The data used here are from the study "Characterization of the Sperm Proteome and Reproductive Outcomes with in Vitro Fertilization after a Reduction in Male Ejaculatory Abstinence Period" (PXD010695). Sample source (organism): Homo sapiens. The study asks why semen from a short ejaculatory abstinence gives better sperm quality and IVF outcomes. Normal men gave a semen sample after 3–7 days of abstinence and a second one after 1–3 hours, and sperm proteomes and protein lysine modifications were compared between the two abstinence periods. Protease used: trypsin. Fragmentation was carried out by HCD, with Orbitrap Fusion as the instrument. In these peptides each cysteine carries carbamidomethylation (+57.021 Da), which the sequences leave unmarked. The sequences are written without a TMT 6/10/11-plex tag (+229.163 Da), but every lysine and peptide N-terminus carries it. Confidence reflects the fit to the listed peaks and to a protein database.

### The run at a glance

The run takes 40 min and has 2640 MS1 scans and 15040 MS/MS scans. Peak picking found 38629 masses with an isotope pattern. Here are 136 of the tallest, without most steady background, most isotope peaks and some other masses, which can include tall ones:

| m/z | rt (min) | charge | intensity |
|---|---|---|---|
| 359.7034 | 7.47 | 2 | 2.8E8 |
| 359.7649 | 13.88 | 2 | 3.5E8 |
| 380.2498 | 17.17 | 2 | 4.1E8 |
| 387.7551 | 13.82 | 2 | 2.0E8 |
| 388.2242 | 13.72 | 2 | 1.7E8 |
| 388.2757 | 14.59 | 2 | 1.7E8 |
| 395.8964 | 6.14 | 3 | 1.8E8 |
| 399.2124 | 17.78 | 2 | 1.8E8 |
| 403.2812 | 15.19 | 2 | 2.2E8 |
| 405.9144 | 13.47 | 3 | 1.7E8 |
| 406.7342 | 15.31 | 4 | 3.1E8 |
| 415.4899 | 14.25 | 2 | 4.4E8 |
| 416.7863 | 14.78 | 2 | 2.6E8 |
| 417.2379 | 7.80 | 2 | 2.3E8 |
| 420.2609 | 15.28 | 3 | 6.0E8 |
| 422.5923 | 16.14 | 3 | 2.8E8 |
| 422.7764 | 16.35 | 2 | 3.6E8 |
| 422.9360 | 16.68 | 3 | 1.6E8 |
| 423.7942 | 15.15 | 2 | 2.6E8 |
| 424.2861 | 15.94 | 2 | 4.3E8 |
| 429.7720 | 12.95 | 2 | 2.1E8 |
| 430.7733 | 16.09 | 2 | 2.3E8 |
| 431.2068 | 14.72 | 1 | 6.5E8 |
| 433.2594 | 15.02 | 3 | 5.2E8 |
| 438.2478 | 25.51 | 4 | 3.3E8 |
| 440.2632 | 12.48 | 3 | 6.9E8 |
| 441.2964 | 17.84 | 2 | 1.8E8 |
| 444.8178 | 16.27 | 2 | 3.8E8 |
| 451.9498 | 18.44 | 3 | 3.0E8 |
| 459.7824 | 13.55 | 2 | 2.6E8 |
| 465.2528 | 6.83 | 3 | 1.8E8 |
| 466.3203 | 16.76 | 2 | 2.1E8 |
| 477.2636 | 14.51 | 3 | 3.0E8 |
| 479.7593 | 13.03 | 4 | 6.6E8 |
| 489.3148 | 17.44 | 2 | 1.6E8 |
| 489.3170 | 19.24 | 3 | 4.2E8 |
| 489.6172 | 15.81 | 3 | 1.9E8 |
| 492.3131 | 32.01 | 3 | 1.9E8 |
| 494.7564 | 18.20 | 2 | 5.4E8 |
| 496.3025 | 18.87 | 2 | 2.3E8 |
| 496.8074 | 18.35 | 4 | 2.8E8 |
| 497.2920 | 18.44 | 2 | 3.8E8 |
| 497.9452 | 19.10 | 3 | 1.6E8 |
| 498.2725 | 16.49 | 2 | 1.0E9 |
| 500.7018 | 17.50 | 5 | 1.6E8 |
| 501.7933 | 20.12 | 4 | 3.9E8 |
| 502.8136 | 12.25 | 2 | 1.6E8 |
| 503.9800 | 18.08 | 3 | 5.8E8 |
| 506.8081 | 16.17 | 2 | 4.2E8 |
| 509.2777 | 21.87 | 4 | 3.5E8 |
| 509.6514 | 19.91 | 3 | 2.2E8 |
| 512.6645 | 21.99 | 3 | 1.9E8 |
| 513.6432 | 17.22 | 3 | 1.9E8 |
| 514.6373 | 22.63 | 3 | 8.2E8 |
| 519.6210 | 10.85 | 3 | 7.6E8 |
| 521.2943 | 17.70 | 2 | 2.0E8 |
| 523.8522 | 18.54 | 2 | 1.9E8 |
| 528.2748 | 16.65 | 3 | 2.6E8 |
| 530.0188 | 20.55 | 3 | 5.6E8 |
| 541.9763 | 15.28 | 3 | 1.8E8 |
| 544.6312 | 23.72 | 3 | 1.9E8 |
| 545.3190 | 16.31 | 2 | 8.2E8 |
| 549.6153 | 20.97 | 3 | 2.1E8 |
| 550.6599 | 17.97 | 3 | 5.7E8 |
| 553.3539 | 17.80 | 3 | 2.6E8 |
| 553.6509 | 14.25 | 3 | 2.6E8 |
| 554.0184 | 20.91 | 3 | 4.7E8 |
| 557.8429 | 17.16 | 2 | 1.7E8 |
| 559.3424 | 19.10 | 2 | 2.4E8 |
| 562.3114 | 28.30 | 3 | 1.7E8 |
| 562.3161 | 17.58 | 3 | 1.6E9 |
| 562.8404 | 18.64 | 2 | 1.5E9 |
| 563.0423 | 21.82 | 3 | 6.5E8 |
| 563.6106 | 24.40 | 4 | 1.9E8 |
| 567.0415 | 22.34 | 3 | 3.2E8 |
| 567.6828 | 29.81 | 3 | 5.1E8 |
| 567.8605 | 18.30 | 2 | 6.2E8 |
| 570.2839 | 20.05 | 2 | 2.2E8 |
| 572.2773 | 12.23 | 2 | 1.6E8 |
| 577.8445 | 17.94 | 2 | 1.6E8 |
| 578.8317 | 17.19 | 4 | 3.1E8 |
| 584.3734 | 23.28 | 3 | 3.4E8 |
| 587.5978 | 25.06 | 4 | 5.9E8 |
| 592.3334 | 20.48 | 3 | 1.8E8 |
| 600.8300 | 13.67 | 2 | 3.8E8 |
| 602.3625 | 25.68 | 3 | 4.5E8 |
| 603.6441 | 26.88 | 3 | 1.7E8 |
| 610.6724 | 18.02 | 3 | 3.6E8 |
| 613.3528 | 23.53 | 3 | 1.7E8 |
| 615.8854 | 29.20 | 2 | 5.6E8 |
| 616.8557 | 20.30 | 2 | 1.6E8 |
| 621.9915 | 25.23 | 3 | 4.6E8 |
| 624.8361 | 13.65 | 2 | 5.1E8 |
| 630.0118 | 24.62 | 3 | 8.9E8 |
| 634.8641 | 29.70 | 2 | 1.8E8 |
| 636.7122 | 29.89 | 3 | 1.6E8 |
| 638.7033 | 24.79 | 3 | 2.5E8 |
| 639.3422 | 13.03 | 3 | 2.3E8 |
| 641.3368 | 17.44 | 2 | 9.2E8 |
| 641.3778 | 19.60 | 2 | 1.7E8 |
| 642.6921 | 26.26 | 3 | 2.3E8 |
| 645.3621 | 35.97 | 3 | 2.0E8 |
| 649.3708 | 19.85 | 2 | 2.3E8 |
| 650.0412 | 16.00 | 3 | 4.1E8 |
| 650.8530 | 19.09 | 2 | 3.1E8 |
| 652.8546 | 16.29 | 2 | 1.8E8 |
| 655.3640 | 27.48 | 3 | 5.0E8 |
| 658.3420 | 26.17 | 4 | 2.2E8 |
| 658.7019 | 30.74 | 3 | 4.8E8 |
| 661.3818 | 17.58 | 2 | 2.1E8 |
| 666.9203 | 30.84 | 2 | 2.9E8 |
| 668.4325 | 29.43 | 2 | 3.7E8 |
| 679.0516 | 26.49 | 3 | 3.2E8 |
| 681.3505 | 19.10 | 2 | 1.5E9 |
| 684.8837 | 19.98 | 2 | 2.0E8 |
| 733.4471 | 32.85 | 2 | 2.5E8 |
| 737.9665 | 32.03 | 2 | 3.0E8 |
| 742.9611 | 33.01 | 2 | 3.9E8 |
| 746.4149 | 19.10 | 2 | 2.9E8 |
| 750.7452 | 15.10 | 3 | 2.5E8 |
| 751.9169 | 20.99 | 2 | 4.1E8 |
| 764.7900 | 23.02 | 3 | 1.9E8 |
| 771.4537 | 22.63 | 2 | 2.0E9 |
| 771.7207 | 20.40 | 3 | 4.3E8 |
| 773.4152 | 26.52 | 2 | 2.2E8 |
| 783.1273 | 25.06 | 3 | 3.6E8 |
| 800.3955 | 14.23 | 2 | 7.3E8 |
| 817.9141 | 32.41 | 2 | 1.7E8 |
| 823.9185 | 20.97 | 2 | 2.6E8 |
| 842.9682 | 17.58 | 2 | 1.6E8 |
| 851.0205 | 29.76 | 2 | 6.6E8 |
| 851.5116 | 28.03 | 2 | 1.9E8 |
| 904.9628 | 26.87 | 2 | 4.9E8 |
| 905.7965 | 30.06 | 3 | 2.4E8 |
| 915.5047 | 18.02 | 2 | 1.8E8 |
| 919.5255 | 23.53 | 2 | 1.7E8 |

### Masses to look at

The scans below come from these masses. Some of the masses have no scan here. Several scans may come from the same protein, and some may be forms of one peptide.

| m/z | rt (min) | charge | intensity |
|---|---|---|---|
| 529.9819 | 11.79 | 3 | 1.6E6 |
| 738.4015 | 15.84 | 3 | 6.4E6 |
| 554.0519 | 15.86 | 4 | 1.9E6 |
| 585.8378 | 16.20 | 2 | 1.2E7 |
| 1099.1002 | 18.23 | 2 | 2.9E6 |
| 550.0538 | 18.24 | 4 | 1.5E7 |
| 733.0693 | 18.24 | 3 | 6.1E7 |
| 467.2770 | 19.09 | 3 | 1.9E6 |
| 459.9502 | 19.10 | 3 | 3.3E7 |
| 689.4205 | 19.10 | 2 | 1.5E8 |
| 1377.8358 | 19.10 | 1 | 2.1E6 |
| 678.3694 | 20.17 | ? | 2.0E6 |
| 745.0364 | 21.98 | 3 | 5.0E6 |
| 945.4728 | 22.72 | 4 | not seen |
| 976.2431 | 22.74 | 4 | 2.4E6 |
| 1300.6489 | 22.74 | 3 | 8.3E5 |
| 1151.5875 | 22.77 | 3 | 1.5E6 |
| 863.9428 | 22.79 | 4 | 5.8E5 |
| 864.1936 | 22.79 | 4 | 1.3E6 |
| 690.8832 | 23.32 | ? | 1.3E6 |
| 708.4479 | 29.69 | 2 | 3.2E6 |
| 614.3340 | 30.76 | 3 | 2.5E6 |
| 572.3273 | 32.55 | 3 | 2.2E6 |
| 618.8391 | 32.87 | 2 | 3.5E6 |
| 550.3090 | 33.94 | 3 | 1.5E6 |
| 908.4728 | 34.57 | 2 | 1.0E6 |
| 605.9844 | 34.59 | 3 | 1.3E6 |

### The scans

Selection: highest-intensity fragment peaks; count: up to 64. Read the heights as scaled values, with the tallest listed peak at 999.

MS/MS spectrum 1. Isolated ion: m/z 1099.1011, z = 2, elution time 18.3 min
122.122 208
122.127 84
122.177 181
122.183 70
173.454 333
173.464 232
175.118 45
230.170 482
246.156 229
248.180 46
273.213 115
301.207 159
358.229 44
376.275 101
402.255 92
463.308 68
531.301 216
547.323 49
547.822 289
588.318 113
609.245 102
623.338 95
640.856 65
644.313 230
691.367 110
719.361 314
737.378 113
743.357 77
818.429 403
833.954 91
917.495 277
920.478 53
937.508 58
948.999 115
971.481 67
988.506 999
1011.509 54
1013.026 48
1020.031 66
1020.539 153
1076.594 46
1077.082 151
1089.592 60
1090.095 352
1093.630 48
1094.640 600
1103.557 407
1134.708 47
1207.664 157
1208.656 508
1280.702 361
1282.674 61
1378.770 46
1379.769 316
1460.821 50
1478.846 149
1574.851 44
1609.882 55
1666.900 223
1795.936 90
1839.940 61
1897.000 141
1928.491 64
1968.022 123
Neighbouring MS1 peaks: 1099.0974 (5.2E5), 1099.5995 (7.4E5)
Proposed peptides:
1) ATEGMVVADKNCSK | 0.99
Identified fragments:
| m/z | ion |
|---|---|
| 1094.64 | y5 |
| 230.17 | cleaved tag |
| 1103.56 | b9 |
| 818.43 | b6 |
| 1280.70 | y7 |
| 1090.10 | precursor-H2O²⁺ |
| 1379.77 | y8 |
| 719.36 | b5 |
| 917.50 | b7 |
| 1666.90 | y11 |
| 531.30 | b3 |
| 301.21 | b1 |
| 1478.85 | y9 |
| 1897.00 | y13 |
| 273.21 | a1 |
| 949.00 | y13²⁺ |
| 737.38 | y4 |
| 588.32 | b4 |
| 691.37 | a5 |
| 376.28 | y1 |
| 623.34 | y3 |
| 402.26 | b2 |
| 833.95 | y11²⁺ |
| 1795.94 | y12 |
| 463.31 | y2 |
| 640.86 | y7²⁺ |
| 1609.88 | y10 |
| 1460.82 | b10 |
| 1574.85 | b11 |

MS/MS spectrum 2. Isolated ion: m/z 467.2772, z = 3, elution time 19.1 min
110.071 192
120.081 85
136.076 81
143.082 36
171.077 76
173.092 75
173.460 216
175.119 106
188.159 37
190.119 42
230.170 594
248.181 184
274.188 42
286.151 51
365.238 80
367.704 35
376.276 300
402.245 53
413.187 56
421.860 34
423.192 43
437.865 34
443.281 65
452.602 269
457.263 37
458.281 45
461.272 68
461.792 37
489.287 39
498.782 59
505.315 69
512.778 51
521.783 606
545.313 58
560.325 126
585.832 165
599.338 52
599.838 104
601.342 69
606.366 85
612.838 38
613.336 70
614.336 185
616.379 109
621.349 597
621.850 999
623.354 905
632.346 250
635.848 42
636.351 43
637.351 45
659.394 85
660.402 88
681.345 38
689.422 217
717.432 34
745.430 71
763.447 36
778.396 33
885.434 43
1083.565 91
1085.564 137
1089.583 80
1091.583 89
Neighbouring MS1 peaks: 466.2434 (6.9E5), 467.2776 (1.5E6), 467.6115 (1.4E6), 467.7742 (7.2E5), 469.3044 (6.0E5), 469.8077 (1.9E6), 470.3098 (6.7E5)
Proposed peptides: no confident match

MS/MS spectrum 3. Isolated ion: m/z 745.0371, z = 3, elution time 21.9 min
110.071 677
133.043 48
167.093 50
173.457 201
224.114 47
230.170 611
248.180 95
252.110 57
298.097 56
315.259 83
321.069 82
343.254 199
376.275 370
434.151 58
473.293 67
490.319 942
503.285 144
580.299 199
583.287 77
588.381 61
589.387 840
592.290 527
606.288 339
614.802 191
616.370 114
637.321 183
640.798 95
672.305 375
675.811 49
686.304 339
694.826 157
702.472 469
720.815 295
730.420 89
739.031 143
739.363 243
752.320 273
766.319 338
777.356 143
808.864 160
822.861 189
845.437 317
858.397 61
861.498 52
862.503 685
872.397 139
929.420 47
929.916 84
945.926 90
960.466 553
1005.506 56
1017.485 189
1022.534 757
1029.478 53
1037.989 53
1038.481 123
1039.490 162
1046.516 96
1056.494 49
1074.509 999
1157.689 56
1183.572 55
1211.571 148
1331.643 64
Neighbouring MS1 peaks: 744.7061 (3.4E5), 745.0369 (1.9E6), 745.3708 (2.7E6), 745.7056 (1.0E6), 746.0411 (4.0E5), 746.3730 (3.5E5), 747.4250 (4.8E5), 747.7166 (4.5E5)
Proposed peptides:
1) ICLNDDGGHCCLVNK | 0.99
Identified fragments:
| m/z | ion |
|---|---|
| 1074.51 | b8 |
| 490.32 | y2 |
| 589.39 | y3 |
| 1022.53 | y6 |
| 862.50 | y5 |
| 110.07 | immonium H |
| 230.17 | cleaved tag |
| 960.47 | b6 |
| 702.47 | y4 |
| 376.28 | y1 |
| 686.30 | b10²⁺ |
| 606.29 | b9²⁺ |
| 766.32 | b11²⁺ |
| 845.44 | b5 |
| 739.36 | precursor-NH3³⁺ |
| 343.25 | b1 |
| 580.30 | y7²⁺ |
| 1017.49 | b7 |
| 822.86 | b12²⁺ |
| 637.32 | y9²⁺ |
| 1211.57 | b9 |
| 503.29 | b2 |
| 739.03 | precursor-H2O³⁺ |
| 872.40 | b13²⁺ |
| 616.37 | b3 |
| 1046.52 | a8 |
| 945.93 | y14²⁺ |
| 929.92 | b14²⁺+i |
| 315.26 | a1 |
| 321.07 | internal CC |
| 473.29 | y2-NH3 |
| 434.15 | internal CCL |
| 252.11 | internal GGH |
| 1005.51 | y6-NH3 |
| 298.10 | internal HC |
| 1183.57 | a9 |
| 1056.49 | b8-H2O |
| 133.04 | immonium C(cam) |
| 929.42 | b14²⁺ |

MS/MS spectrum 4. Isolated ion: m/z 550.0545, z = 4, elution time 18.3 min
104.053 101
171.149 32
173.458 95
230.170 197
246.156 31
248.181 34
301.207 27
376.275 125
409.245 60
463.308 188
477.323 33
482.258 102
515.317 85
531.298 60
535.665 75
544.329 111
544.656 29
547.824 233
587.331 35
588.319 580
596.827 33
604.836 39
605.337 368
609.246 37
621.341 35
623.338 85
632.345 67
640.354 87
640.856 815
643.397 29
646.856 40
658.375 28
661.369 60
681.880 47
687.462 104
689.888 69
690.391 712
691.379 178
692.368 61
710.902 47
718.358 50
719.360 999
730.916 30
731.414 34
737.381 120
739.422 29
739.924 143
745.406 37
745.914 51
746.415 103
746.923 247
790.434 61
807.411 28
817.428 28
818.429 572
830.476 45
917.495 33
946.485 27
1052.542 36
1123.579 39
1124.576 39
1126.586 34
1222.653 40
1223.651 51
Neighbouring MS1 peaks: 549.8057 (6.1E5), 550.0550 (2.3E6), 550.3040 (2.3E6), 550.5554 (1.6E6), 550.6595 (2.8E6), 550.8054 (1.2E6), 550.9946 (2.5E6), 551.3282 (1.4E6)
Same neutral mass as scan 1, in a different charge state and at about the same time. Recurring here: that scan's b5, b6, b7, y1, y2, y3, y4 and y7²⁺.
Proposed peptides:
1) ATEGMVVADKNCSK | 0.99
Identified fragments:
| m/z | ion |
|---|---|
| 719.36 | b5 |
| 640.86 | y7²⁺ |
| 690.39 | y8²⁺ |
| 588.32 | b4 |
| 818.43 | b6 |
| 605.34 | y6²⁺ |
| 547.82 | y5²⁺ |
| 230.17 | cleaved tag |
| 463.31 | y2 |
| 739.92 | y9²⁺ |
| 376.28 | y1 |
| 737.38 | y4 |
| 544.33 | internal ADK |
| 104.05 | immonium M |
| 623.34 | y3 |
| 632.35 | y7-NH3²⁺ |
| 790.43 | a6 |
| 531.30 | b3 |
| 681.88 | y8-NH3²⁺ |
| 587.33 | internal DKN |
| 731.41 | y9-NH3²⁺ |
| 596.83 | y6-NH3²⁺ |
| 917.50 | b7 |
| 730.92 | b10²⁺ |
| 643.40 | internal VADK |
| 658.38 | internal ADKN |
| 301.21 | b1 |

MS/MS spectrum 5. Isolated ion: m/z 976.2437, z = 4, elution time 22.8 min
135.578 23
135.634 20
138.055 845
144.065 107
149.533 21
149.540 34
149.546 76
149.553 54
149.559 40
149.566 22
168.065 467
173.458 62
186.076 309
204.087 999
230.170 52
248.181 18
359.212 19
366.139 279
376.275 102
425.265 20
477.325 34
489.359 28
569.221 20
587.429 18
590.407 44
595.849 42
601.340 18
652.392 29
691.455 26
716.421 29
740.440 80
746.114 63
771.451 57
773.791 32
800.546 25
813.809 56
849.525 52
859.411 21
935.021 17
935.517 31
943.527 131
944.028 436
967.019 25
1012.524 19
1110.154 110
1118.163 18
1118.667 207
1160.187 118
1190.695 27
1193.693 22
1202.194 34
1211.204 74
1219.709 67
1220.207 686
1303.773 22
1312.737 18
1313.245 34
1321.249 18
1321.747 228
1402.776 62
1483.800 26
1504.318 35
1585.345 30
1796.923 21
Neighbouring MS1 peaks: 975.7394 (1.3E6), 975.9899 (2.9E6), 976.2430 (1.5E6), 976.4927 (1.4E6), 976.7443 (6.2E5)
Proposed peptides:
1) KFDVNQLQN(HexNAc5Hex4)TTIK selected as M+2 | 0.90
Identified fragments:
| m/z | ion |
|---|---|
| 204.09 | HexNAc oxonium |
| 138.06 | HexNAc fragment oxonium |
| 1220.21 | Y1²⁺ |
| 168.07 | HexNAc-2H2O oxonium |
| 186.08 | HexNAc-H2O oxonium |
| 366.14 | HexHexNAc oxonium |
| 1321.75 | Y2²⁺ |
| 1118.67 | Y0²⁺ |
| 144.07 | HexNAc fragment oxonium |
| 376.28 | y1 |
| 746.11 | Y0³⁺ |
| 1402.78 | Y3²⁺ |
| 813.81 | Y1³⁺ |
| 849.53 | b3 |
| 230.17 | cleaved tag |
| 590.41 | y3 |
| 595.85 | b6²⁺ |
| 935.52 | Y3³⁺ |
| 652.39 | b7²⁺ |
| 716.42 | b8²⁺ |
| 489.36 | y2 |
| 1190.70 | b6 |
| 691.46 | y4 |
| 1483.80 | Y4²⁺ |
| 1303.77 | b7 |
| 425.27 | b3²⁺ |
| 587.43 | b1 |

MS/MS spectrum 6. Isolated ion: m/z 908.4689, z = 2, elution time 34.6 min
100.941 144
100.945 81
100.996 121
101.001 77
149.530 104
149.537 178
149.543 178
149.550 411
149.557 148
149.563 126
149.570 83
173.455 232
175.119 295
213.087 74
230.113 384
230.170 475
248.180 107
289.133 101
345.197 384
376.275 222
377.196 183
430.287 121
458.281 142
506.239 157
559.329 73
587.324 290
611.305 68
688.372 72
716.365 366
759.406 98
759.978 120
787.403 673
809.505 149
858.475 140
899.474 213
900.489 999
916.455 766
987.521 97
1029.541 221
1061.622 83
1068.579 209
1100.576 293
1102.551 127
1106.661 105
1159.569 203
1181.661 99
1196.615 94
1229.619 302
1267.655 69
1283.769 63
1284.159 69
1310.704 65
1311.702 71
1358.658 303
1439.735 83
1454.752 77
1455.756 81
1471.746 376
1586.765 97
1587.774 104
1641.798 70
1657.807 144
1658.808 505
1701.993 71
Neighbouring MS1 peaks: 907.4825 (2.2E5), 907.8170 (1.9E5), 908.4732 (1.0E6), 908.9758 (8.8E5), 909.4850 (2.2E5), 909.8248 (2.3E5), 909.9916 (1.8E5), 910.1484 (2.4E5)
Proposed peptides:
1) DLEEALPALEEAMR | 0.99
Identified fragments:
| m/z | ion |
|---|---|
| 900.49 | b6 |
| 916.46 | y8 |
| 787.40 | b5 |
| 230.17 | cleaved tag |
| 345.20 | b1 |
| 1471.75 | y13 |
| 716.37 | b4 |
| 1358.66 | y12 |
| 1229.62 | y11 |
| 175.12 | y1 |
| 1100.58 | y10 |
| 587.32 | b3 |
| 1029.54 | y9 |
| 899.47 | precursor-H2O²⁺ |
| 1068.58 | b8 |
| 377.20 | y3 |
| 506.24 | y4 |
| 458.28 | b2 |
| 430.29 | a2 |
| 289.13 | y2-NH3 |
| 1181.66 | b9 |
| 759.41 | a5 |
| 1439.74 | b11 |
| 559.33 | a3 |
| 688.37 | a4 |
| 1311.70 | b10+i |
| 611.31 | internal PALEEA |
| 1310.70 | b10 |

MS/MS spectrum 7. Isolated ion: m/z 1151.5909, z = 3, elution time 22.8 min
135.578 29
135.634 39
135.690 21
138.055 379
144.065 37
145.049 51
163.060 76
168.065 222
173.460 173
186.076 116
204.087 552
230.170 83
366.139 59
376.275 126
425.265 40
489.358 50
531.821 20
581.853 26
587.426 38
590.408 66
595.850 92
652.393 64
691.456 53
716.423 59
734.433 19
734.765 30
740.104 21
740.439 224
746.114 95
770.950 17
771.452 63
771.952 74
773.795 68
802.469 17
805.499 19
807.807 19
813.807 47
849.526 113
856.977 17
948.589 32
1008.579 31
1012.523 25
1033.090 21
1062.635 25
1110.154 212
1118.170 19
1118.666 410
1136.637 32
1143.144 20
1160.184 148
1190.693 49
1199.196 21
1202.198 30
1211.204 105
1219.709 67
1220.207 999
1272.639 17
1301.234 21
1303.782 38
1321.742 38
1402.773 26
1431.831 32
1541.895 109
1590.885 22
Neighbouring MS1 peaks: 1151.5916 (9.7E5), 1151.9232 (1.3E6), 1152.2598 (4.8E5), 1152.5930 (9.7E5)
Proposed peptides:
1) KFDVNQLQN(HexNAc2Hex5)TTIK | 0.90
Identified fragments:
| m/z | ion |
|---|---|
| 1220.21 | Y1²⁺ |
| 204.09 | HexNAc oxonium |
| 1118.67 | Y0²⁺ |
| 138.06 | HexNAc fragment oxonium |
| 168.07 | HexNAc-2H2O oxonium |
| 376.28 | y1 |
| 186.08 | HexNAc-H2O oxonium |
| 849.53 | b3 |
| 746.11 | Y0³⁺ |
| 595.85 | b6²⁺ |
| 230.17 | cleaved tag |
| 590.41 | y3 |
| 652.39 | b7²⁺ |
| 366.14 | HexHexNAc oxonium |
| 716.42 | b8²⁺ |
| 691.46 | y4 |
| 489.36 | y2 |
| 1190.69 | b6 |
| 813.81 | Y1³⁺ |
| 425.27 | b3²⁺ |
| 1321.74 | Y2²⁺ |
| 587.43 | b1 |
| 1303.78 | b7 |
| 144.07 | HexNAc fragment oxonium |
| 1431.83 | b8 |
| 948.59 | b4 |
| 1402.77 | Y3²⁺ |
| 1062.64 | b5 |
| 531.82 | b5²⁺ |
| 805.50 | y5 |

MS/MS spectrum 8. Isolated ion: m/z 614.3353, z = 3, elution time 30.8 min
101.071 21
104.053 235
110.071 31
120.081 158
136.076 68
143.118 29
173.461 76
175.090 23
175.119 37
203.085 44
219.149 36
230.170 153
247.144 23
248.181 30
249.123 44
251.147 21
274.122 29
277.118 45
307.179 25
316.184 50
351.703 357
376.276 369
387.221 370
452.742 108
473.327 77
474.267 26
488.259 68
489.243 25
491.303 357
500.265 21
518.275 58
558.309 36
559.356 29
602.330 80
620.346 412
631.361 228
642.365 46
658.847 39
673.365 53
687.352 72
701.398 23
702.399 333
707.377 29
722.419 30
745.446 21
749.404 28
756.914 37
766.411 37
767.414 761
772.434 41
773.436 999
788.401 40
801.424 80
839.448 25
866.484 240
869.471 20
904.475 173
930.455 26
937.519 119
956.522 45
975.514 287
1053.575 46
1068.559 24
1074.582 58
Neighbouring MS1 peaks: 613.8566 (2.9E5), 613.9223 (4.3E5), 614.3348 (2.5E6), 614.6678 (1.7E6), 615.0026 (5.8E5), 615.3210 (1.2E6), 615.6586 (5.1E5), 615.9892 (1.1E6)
Proposed peptides:
1) GSGSLAAMAVFEDK | 0.99
Identified fragments:
| m/z | ion |
|---|---|
| 773.44 | b7 |
| 767.41 | y4 |
| 620.35 | y3 |
| 376.28 | y1 |
| 491.30 | y2 |
| 702.40 | b6 |
| 975.51 | b9 |
| 866.48 | y5 |
| 104.05 | immonium M |
| 631.36 | b5 |
| 904.48 | b8 |
| 120.08 | immonium F |
| 230.17 | cleaved tag |
| 937.52 | y6 |
| 602.33 | y3-H2O |
| 1074.58 | b10 |
| 518.28 | b4 |
| 277.12 | internal FE |
| 203.09 | internal AM |
| 249.12 | internal FE-CO |
| 219.15 | internal VF-CO |
| 274.12 | internal AAM |
| 749.40 | y4-H2O |
| 1068.56 | y7 |
| 247.14 | internal VF |
| 175.09 | internal AM-CO |
| 500.27 | b4-H2O |

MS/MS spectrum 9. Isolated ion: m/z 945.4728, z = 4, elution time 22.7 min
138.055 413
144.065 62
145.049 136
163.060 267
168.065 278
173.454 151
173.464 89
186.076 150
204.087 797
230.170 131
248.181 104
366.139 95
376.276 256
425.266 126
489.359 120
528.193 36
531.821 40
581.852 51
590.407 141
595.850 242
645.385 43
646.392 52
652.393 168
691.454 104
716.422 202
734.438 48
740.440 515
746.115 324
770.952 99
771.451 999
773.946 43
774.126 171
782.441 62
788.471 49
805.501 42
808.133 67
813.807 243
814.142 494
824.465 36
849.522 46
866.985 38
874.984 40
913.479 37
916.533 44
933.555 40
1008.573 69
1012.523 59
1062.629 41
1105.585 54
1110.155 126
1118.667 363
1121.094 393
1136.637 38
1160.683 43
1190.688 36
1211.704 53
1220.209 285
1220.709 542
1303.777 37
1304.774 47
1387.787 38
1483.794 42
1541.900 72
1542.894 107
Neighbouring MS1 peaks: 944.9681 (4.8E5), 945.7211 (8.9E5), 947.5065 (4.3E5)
Proposed peptides:
1) KFDVNQLQN(HexNAc2Hex7)TTIK selected as M+2 | 0.90
Identified fragments:
| m/z | ion |
|---|---|
| 204.09 | HexNAc oxonium |
| 1220.71 | Y1²⁺+i |
| 814.14 | Y1³⁺+i |
| 138.06 | HexNAc fragment oxonium |
| 1118.67 | Y0²⁺ |
| 746.12 | Y0³⁺ |
| 1220.21 | Y1²⁺ |
| 168.07 | HexNAc-2H2O oxonium |
| 376.28 | y1 |
| 813.81 | Y1³⁺ |
| 595.85 | b6²⁺ |
| 716.42 | b8²⁺ |
| 652.39 | b7²⁺ |
| 186.08 | HexNAc-H2O oxonium |
| 590.41 | y3 |
| 230.17 | cleaved tag |
| 425.27 | b3²⁺ |
| 489.36 | y2 |
| 691.45 | y4 |
| 366.14 | HexHexNAc oxonium |
| 144.07 | HexNAc fragment oxonium |
| 788.47 | y5-NH3 |
| 1304.77 | b7+i |
| 849.52 | b3 |
| 916.53 | y6-NH3 |
| 1483.79 | Y4²⁺ |
| 805.50 | y5 |
| 1062.63 | b5 |
| 933.56 | y6 |
| 531.82 | b5²⁺ |
| 1303.78 | b7 |
| 528.19 | Hex2HexNAc oxonium |
| 1190.69 | b6 |

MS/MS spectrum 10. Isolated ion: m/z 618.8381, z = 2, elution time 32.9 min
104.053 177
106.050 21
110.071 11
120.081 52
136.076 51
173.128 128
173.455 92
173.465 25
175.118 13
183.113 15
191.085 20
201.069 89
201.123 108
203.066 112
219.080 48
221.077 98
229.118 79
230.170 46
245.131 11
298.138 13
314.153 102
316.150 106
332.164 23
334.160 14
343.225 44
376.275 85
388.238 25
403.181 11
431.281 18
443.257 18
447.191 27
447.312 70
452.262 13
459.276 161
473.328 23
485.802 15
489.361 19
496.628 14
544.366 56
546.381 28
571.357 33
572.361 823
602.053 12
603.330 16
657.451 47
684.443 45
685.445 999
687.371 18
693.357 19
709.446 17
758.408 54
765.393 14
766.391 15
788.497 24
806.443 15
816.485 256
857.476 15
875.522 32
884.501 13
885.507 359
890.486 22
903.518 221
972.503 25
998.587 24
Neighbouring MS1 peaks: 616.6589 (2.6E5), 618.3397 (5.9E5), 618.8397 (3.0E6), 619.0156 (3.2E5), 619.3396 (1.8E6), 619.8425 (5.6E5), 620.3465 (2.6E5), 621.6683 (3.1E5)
Proposed peptides:
1) GTALLMSLDS | 0.99
Identified fragments:
| m/z | ion |
|---|---|
| 685.45 | b5 |
| 572.36 | b4 |
| 885.51 | b7-H2O |
| 816.49 | b6 |
| 903.52 | b7 |
| 104.05 | immonium M |
| 459.28 | b3 |
| 173.13 | internal SL-CO |
| 203.07 | y2-H2O |
| 201.12 | internal SL |
| 316.15 | y3-H2O |
| 314.15 | internal LMS-H2O |
| 221.08 | y2 |
| 201.07 | internal MS-H2O |
| 229.12 | internal LD |
| 544.37 | a4 |
| 219.08 | internal MS |
| 657.45 | a5 |
| 230.17 | cleaved tag |
| 875.52 | a7 |
| 447.19 | internal MSLD |
| 388.24 | b2 |
| 998.59 | b8-H2O |
| 332.16 | internal LMS |
| 106.05 | y1 |
| 191.09 | internal MS-CO |
| 431.28 | a3 |
| 183.11 | internal SL-H2O |
| 334.16 | y3 |
| 403.18 | y4-H2O |
| 245.13 | internal LM |

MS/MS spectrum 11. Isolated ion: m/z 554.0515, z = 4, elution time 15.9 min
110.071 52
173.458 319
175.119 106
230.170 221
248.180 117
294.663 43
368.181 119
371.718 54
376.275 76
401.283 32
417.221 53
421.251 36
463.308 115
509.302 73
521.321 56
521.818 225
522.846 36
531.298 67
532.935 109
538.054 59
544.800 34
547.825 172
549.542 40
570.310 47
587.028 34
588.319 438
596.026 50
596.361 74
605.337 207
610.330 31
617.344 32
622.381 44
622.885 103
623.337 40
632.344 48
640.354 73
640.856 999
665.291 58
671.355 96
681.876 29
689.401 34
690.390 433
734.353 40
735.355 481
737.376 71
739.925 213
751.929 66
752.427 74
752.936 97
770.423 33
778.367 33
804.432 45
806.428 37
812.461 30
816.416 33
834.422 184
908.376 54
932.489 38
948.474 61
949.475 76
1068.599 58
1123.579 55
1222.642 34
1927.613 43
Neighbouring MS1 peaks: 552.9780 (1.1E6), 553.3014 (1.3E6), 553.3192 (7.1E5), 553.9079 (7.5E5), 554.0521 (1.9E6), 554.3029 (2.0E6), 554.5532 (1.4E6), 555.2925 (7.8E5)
Relative to scan 4, this peptide measures about 15.99 Da heavier. Shared peaks include scan 4's y2, y3, y4, y5²⁺, y6²⁺, y7²⁺, y8²⁺ and y9²⁺. Moved by the same mass: that scan's b5 to 735.36, b6 to 834.42.
Proposed peptides:
1) ATEGM(ox)VVADKNCSK | 0.99
Identified fragments:
| m/z | ion |
|---|---|
| 640.86 | y7²⁺ |
| 735.36 | b5 |
| 588.32 | b4 |
| 690.39 | y8²⁺ |
| 230.17 | cleaved tag |
| 739.93 | y9²⁺ |
| 605.34 | y6²⁺ |
| 834.42 | b6 |
| 547.83 | y5²⁺ |
| 463.31 | y2 |
| 671.36 | b5-CH4SO |
| 376.28 | y1 |
| 737.38 | y4 |
| 531.30 | b3 |
| 538.05 | precursor-CH4SO⁴⁺ |
| 632.34 | y7-NH3²⁺ |
| 570.31 | b4-H2O |
| 804.43 | y10-H2O²⁺ |
| 623.34 | y3 |
| 806.43 | a6 |
| 816.42 | b6-H2O |
| 770.42 | b6-CH4SO |
| 681.88 | y8-NH3²⁺ |

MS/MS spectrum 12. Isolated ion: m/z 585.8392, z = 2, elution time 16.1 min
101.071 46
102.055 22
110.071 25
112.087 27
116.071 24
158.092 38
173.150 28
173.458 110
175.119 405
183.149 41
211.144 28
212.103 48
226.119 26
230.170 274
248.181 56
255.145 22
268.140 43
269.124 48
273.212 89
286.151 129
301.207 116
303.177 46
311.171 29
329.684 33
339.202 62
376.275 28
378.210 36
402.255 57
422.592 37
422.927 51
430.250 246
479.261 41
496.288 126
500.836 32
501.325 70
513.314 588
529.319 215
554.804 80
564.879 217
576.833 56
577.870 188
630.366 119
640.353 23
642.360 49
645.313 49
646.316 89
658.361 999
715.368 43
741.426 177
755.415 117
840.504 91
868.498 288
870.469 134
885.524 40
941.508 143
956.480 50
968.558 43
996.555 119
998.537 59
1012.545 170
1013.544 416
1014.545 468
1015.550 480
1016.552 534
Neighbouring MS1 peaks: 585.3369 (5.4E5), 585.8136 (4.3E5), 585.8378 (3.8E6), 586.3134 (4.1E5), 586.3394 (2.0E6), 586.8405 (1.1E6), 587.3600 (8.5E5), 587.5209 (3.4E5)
Proposed peptides:
1) AEVEPLQR | 0.99
Identified fragments:
| m/z | ion |
|---|---|
| 658.36 | b4 |
| 513.31 | y4 |
| 175.12 | y1 |
| 868.50 | b6 |
| 230.17 | cleaved tag |
| 430.25 | b2 |
| 529.32 | b3 |
| 741.43 | y6 |
| 870.47 | y7 |
| 286.15 | y2-NH3 |
| 496.29 | y4-NH3 |
| 996.56 | b7 |
| 630.37 | a4 |
| 755.42 | b5 |
| 301.21 | b1 |
| 840.50 | a6 |
| 273.21 | a1 |
| 501.33 | a3 |
| 339.20 | internal PLQ |
| 402.26 | a2 |
| 576.83 | precursor-H2O²⁺ |
| 642.36 | y5 |
| 101.07 | immonium Q |
| 303.18 | y2 |
| 968.56 | a7 |
| 183.15 | internal PL-CO |
| 158.09 | y1-NH3 |
| 211.14 | internal PL |
| 112.09 | immonium R-NH3 |
| 640.35 | b4-H2O |
| 102.06 | immonium E |

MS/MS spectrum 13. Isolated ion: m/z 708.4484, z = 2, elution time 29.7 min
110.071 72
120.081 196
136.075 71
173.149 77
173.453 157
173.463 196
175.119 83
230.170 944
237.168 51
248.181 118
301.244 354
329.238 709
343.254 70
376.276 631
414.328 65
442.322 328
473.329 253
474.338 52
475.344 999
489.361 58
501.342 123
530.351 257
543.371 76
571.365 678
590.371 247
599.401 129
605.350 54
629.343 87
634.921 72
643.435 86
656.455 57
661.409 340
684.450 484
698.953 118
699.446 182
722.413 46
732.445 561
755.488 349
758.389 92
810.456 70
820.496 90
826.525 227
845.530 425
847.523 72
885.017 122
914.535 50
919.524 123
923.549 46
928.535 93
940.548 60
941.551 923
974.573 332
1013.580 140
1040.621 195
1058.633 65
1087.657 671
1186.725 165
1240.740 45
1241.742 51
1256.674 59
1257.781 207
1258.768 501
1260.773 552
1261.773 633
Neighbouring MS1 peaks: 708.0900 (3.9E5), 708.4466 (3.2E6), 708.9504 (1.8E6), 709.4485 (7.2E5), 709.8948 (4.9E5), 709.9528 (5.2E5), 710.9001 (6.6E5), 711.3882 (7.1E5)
Proposed peptides:
1) VLELAADVK | 0.99
Identified fragments:
| m/z | ion |
|---|---|
| 475.34 | y2 |
| 230.17 | cleaved tag |
| 941.55 | b7 |
| 329.24 | b1 |
| 571.37 | b3 |
| 1087.66 | y8 |
| 376.28 | y1 |
| 732.45 | y5 |
| 684.45 | b4 |
| 845.53 | y6 |
| 301.24 | a1 |
| 755.49 | b5 |
| 661.41 | y4 |
| 974.57 | y7 |
| 442.32 | b2 |
| 590.37 | y3 |
| 826.53 | b6 |
| 1040.62 | b8 |
| 699.45 | precursor-H2O²⁺ |
| 543.37 | a3 |
| 414.33 | a2 |
| 656.46 | a4 |
| 923.55 | b7-H2O |

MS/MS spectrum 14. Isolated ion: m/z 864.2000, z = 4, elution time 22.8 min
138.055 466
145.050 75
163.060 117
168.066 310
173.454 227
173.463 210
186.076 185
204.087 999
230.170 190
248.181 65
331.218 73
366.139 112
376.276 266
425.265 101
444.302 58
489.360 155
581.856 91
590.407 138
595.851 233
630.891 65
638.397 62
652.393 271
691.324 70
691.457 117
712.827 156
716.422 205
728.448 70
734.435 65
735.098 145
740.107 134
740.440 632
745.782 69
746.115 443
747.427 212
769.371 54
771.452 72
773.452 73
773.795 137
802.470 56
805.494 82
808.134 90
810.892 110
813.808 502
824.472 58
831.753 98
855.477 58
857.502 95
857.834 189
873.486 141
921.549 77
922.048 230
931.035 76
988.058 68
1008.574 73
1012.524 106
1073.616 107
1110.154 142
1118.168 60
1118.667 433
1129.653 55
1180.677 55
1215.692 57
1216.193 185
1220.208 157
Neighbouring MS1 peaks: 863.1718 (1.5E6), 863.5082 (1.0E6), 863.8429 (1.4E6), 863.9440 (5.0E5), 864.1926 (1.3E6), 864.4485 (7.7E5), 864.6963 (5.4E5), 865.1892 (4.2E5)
Proposed peptides:
1) KFDVNQLQNTTIK with an N-glycan of about 1216 Da, composition not settled, taking the precursor as the M+1 isotope peak | 0.90
Identified fragments:
| m/z | ion |
|---|---|
| 204.09 | HexNAc oxonium |
| 813.81 | Y1³⁺ |
| 138.06 | HexNAc fragment oxonium |
| 746.12 | Y0³⁺ |
| 1118.67 | Y0²⁺ |
| 168.07 | HexNAc-2H2O oxonium |
| 652.39 | b7²⁺ |
| 376.28 | y1 |
| 595.85 | b6²⁺ |
| 716.42 | b8²⁺ |
| 230.17 | cleaved tag |
| 186.08 | HexNAc-H2O oxonium |
| 1220.21 | Y1²⁺ |
| 489.36 | y2 |
| 590.41 | y3 |
| 691.46 | y4 |
| 366.14 | HexHexNAc oxonium |
| 425.27 | b3²⁺ |
| 805.49 | y5 |
| 931.04 | b12²⁺ |

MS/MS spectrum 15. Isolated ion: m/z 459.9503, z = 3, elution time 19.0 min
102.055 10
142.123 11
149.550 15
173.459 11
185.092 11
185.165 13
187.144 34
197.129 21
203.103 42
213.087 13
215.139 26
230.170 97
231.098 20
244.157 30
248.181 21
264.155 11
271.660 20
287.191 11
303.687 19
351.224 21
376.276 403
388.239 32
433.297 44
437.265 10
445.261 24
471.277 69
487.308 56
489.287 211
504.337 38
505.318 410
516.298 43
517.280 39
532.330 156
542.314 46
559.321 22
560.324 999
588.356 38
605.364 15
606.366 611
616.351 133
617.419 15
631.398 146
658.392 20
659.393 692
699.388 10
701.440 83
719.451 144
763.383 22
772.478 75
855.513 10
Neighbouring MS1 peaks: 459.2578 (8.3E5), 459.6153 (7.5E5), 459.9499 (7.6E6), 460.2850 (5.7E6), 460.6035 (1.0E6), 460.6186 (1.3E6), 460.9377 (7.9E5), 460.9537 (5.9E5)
Proposed peptides:
1) GTTAVLTEK | 0.99
Identified fragments:
| m/z | ion |
|---|---|
| 560.32 | b4 |
| 659.39 | b5 |
| 606.37 | y3 |
| 505.32 | y2 |
| 376.28 | y1 |
| 489.29 | b3 |
| 532.33 | a4 |
| 631.40 | a5 |
| 719.45 | y4 |
| 230.17 | cleaved tag |
| 701.44 | y4-H2O |
| 772.48 | b6 |
| 471.28 | b3-H2O |
| 487.31 | y2-H2O |
| 542.31 | b4-H2O |
| 203.10 | internal TT |
| 588.36 | y3-H2O |
| 187.14 | internal LT-CO |
| 388.24 | b2 |
| 244.16 | y2-H2O²⁺ |
| 215.14 | internal LT |
| 351.22 | y4-H2O²⁺ |
| 197.13 | internal LT-H2O |
| 231.10 | internal TE |
| 303.69 | y3²⁺ |
| 213.09 | internal TE-H2O |
| 185.09 | internal TT-H2O |
| 287.19 | b1 |
| 102.06 | immonium E |
| 855.51 | b7-H2O |

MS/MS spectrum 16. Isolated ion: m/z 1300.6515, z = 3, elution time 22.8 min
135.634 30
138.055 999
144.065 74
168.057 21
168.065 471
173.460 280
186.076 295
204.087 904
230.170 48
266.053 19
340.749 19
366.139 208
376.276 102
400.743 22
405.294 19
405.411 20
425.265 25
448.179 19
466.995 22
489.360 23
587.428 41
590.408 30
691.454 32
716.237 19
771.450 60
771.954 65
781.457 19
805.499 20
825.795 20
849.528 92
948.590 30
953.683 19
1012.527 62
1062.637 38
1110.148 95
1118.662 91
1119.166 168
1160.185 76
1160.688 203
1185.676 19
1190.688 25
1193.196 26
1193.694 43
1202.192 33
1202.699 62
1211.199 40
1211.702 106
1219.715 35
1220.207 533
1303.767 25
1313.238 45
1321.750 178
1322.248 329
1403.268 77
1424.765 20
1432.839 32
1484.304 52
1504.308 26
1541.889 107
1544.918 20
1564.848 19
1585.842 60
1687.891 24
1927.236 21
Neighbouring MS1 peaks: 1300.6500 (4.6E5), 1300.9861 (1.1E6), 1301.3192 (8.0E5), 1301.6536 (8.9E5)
Proposed peptides:
1) KFDVNQLQN(HexNAc5Hex4)TTIK | 0.90
Identified fragments:
| m/z | ion |
|---|---|
| 138.06 | HexNAc fragment oxonium |
| 204.09 | HexNAc oxonium |
| 1220.21 | Y1²⁺ |
| 168.07 | HexNAc-2H2O oxonium |
| 1322.25 | Y2²⁺+i |
| 186.08 | HexNAc-H2O oxonium |
| 366.14 | HexHexNAc oxonium |
| 1321.75 | Y2²⁺ |
| 1119.17 | Y0²⁺+i |
| 376.28 | y1 |
| 849.53 | b3 |
| 1118.66 | Y0²⁺ |
| 144.07 | HexNAc fragment oxonium |
| 230.17 | cleaved tag |
| 587.43 | b1 |
| 1062.64 | b5 |
| 691.45 | y4 |
| 590.41 | y3 |
| 948.59 | b4 |
| 1190.69 | b6 |
| 425.27 | b3²⁺ |
| 1303.77 | b7 |
| 489.36 | y2 |
| 805.50 | y5 |

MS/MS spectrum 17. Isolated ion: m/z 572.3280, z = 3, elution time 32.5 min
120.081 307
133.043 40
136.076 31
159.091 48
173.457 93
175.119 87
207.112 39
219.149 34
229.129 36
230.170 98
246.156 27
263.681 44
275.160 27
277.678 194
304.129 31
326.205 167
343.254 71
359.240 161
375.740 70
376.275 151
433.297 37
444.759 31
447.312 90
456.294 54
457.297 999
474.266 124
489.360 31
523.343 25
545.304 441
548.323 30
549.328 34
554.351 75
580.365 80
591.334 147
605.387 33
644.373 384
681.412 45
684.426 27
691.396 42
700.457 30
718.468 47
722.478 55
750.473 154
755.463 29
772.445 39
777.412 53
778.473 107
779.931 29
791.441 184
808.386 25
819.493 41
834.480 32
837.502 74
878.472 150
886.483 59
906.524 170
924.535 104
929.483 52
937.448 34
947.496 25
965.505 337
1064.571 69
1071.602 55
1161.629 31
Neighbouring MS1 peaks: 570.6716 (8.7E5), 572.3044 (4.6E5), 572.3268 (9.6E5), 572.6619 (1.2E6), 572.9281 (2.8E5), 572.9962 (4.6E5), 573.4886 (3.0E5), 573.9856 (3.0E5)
Proposed peptides:
1) LNPPVSSFVADIAR | 0.99
Identified fragments:
| m/z | ion |
|---|---|
| 457.30 | b2 |
| 545.30 | y5 |
| 644.37 | y6 |
| 965.51 | y9 |
| 120.08 | immonium F |
| 791.44 | y7 |
| 906.52 | b7-H2O |
| 359.24 | y3 |
| 750.47 | b5 |
| 878.47 | y8 |
| 474.27 | y4 |
| 924.54 | b7 |
| 230.17 | cleaved tag |
| 175.12 | y1 |
| 554.35 | b3 |
| 837.50 | b6 |
| 343.25 | b1 |
| 1064.57 | y10 |
| 1071.60 | b8 |
| 722.48 | a5 |
| 819.49 | b6-H2O |
| 229.13 | y2-NH3 |
| 1161.63 | y11 |
| 246.16 | y2 |
| 947.50 | y9-H2O |

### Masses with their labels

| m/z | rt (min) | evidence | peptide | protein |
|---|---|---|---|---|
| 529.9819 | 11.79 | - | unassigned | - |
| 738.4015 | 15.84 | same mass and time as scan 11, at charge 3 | ATEGM(ox)VVADKNCSK | PSMB7 |
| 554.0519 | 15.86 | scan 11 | ATEGM(ox)VVADKNCSK | PSMB7 |
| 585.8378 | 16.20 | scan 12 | AEVEPLQR | DNAH2 |
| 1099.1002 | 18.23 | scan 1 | ATEGMVVADKNCSK | PSMB7 |
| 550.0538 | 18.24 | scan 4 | ATEGMVVADKNCSK | PSMB7 |
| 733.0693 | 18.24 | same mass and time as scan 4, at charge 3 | ATEGMVVADKNCSK | PSMB7 |
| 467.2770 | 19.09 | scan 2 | unassigned | - |
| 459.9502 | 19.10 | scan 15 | GTTAVLTEK | PSMB7 |
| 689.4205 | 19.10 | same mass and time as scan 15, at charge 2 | GTTAVLTEK | PSMB7 |
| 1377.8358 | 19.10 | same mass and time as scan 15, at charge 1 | GTTAVLTEK | PSMB7 |
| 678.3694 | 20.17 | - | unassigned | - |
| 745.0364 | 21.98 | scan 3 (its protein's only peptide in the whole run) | ICLNDDGGHCCLVNK | SEMA3F (rests on one peptide) |
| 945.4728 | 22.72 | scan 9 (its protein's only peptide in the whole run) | KFDVNQLQN(HexNAc2Hex7)TTIK selected as M+2 | ACE (rests on one peptide) |
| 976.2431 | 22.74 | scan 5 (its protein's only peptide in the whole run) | KFDVNQLQN(HexNAc5Hex4)TTIK selected as M+2 | ACE (rests on one peptide) |
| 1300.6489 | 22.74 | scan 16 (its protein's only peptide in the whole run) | KFDVNQLQN(HexNAc5Hex4)TTIK | ACE (rests on one peptide) |
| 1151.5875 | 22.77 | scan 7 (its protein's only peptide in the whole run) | KFDVNQLQN(HexNAc2Hex5)TTIK | ACE (rests on one peptide) |
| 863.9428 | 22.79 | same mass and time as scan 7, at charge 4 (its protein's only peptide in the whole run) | KFDVNQLQN(HexNAc2Hex5)TTIK | ACE (rests on one peptide) |
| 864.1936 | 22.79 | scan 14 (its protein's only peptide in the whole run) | KFDVNQLQNTTIK, glycosylated (about 1216 Da of glycan, composition uncertain), taking the precursor as the M+1 isotope peak | ACE (rests on one peptide) |
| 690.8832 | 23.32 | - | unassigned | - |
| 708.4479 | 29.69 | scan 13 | VLELAADVK | DNAH2 |
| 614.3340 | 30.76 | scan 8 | GSGSLAAMAVFEDK | PSMB7 |
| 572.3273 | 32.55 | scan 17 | LNPPVSSFVADIAR | DNAH2 |
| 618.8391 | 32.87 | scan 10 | GTALLMSLDS | DNAH2 |
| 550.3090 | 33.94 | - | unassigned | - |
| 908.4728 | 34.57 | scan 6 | DLEEALPALEEAMR | DNAH2 |
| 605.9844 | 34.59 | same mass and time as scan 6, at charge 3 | DLEEALPALEEAMR | DNAH2 |

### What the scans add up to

- Scans 1, 4, 8, 11 and 15: 3 peptides of Proteasome subunit beta type-7 (PSMB7, Q99436). These scans cover residues 63-76, 171-184 and 250-258 of its 277 residues.
- Scans 6, 10, 12, 13 and 17: 5 peptides of Dynein axonemal heavy chain 2 (DNAH2, Q9P225). These scans cover residues 980-993, 2248-2255, 3087-3100, 4154-4162 and 4418-4427 of its 4427 residues.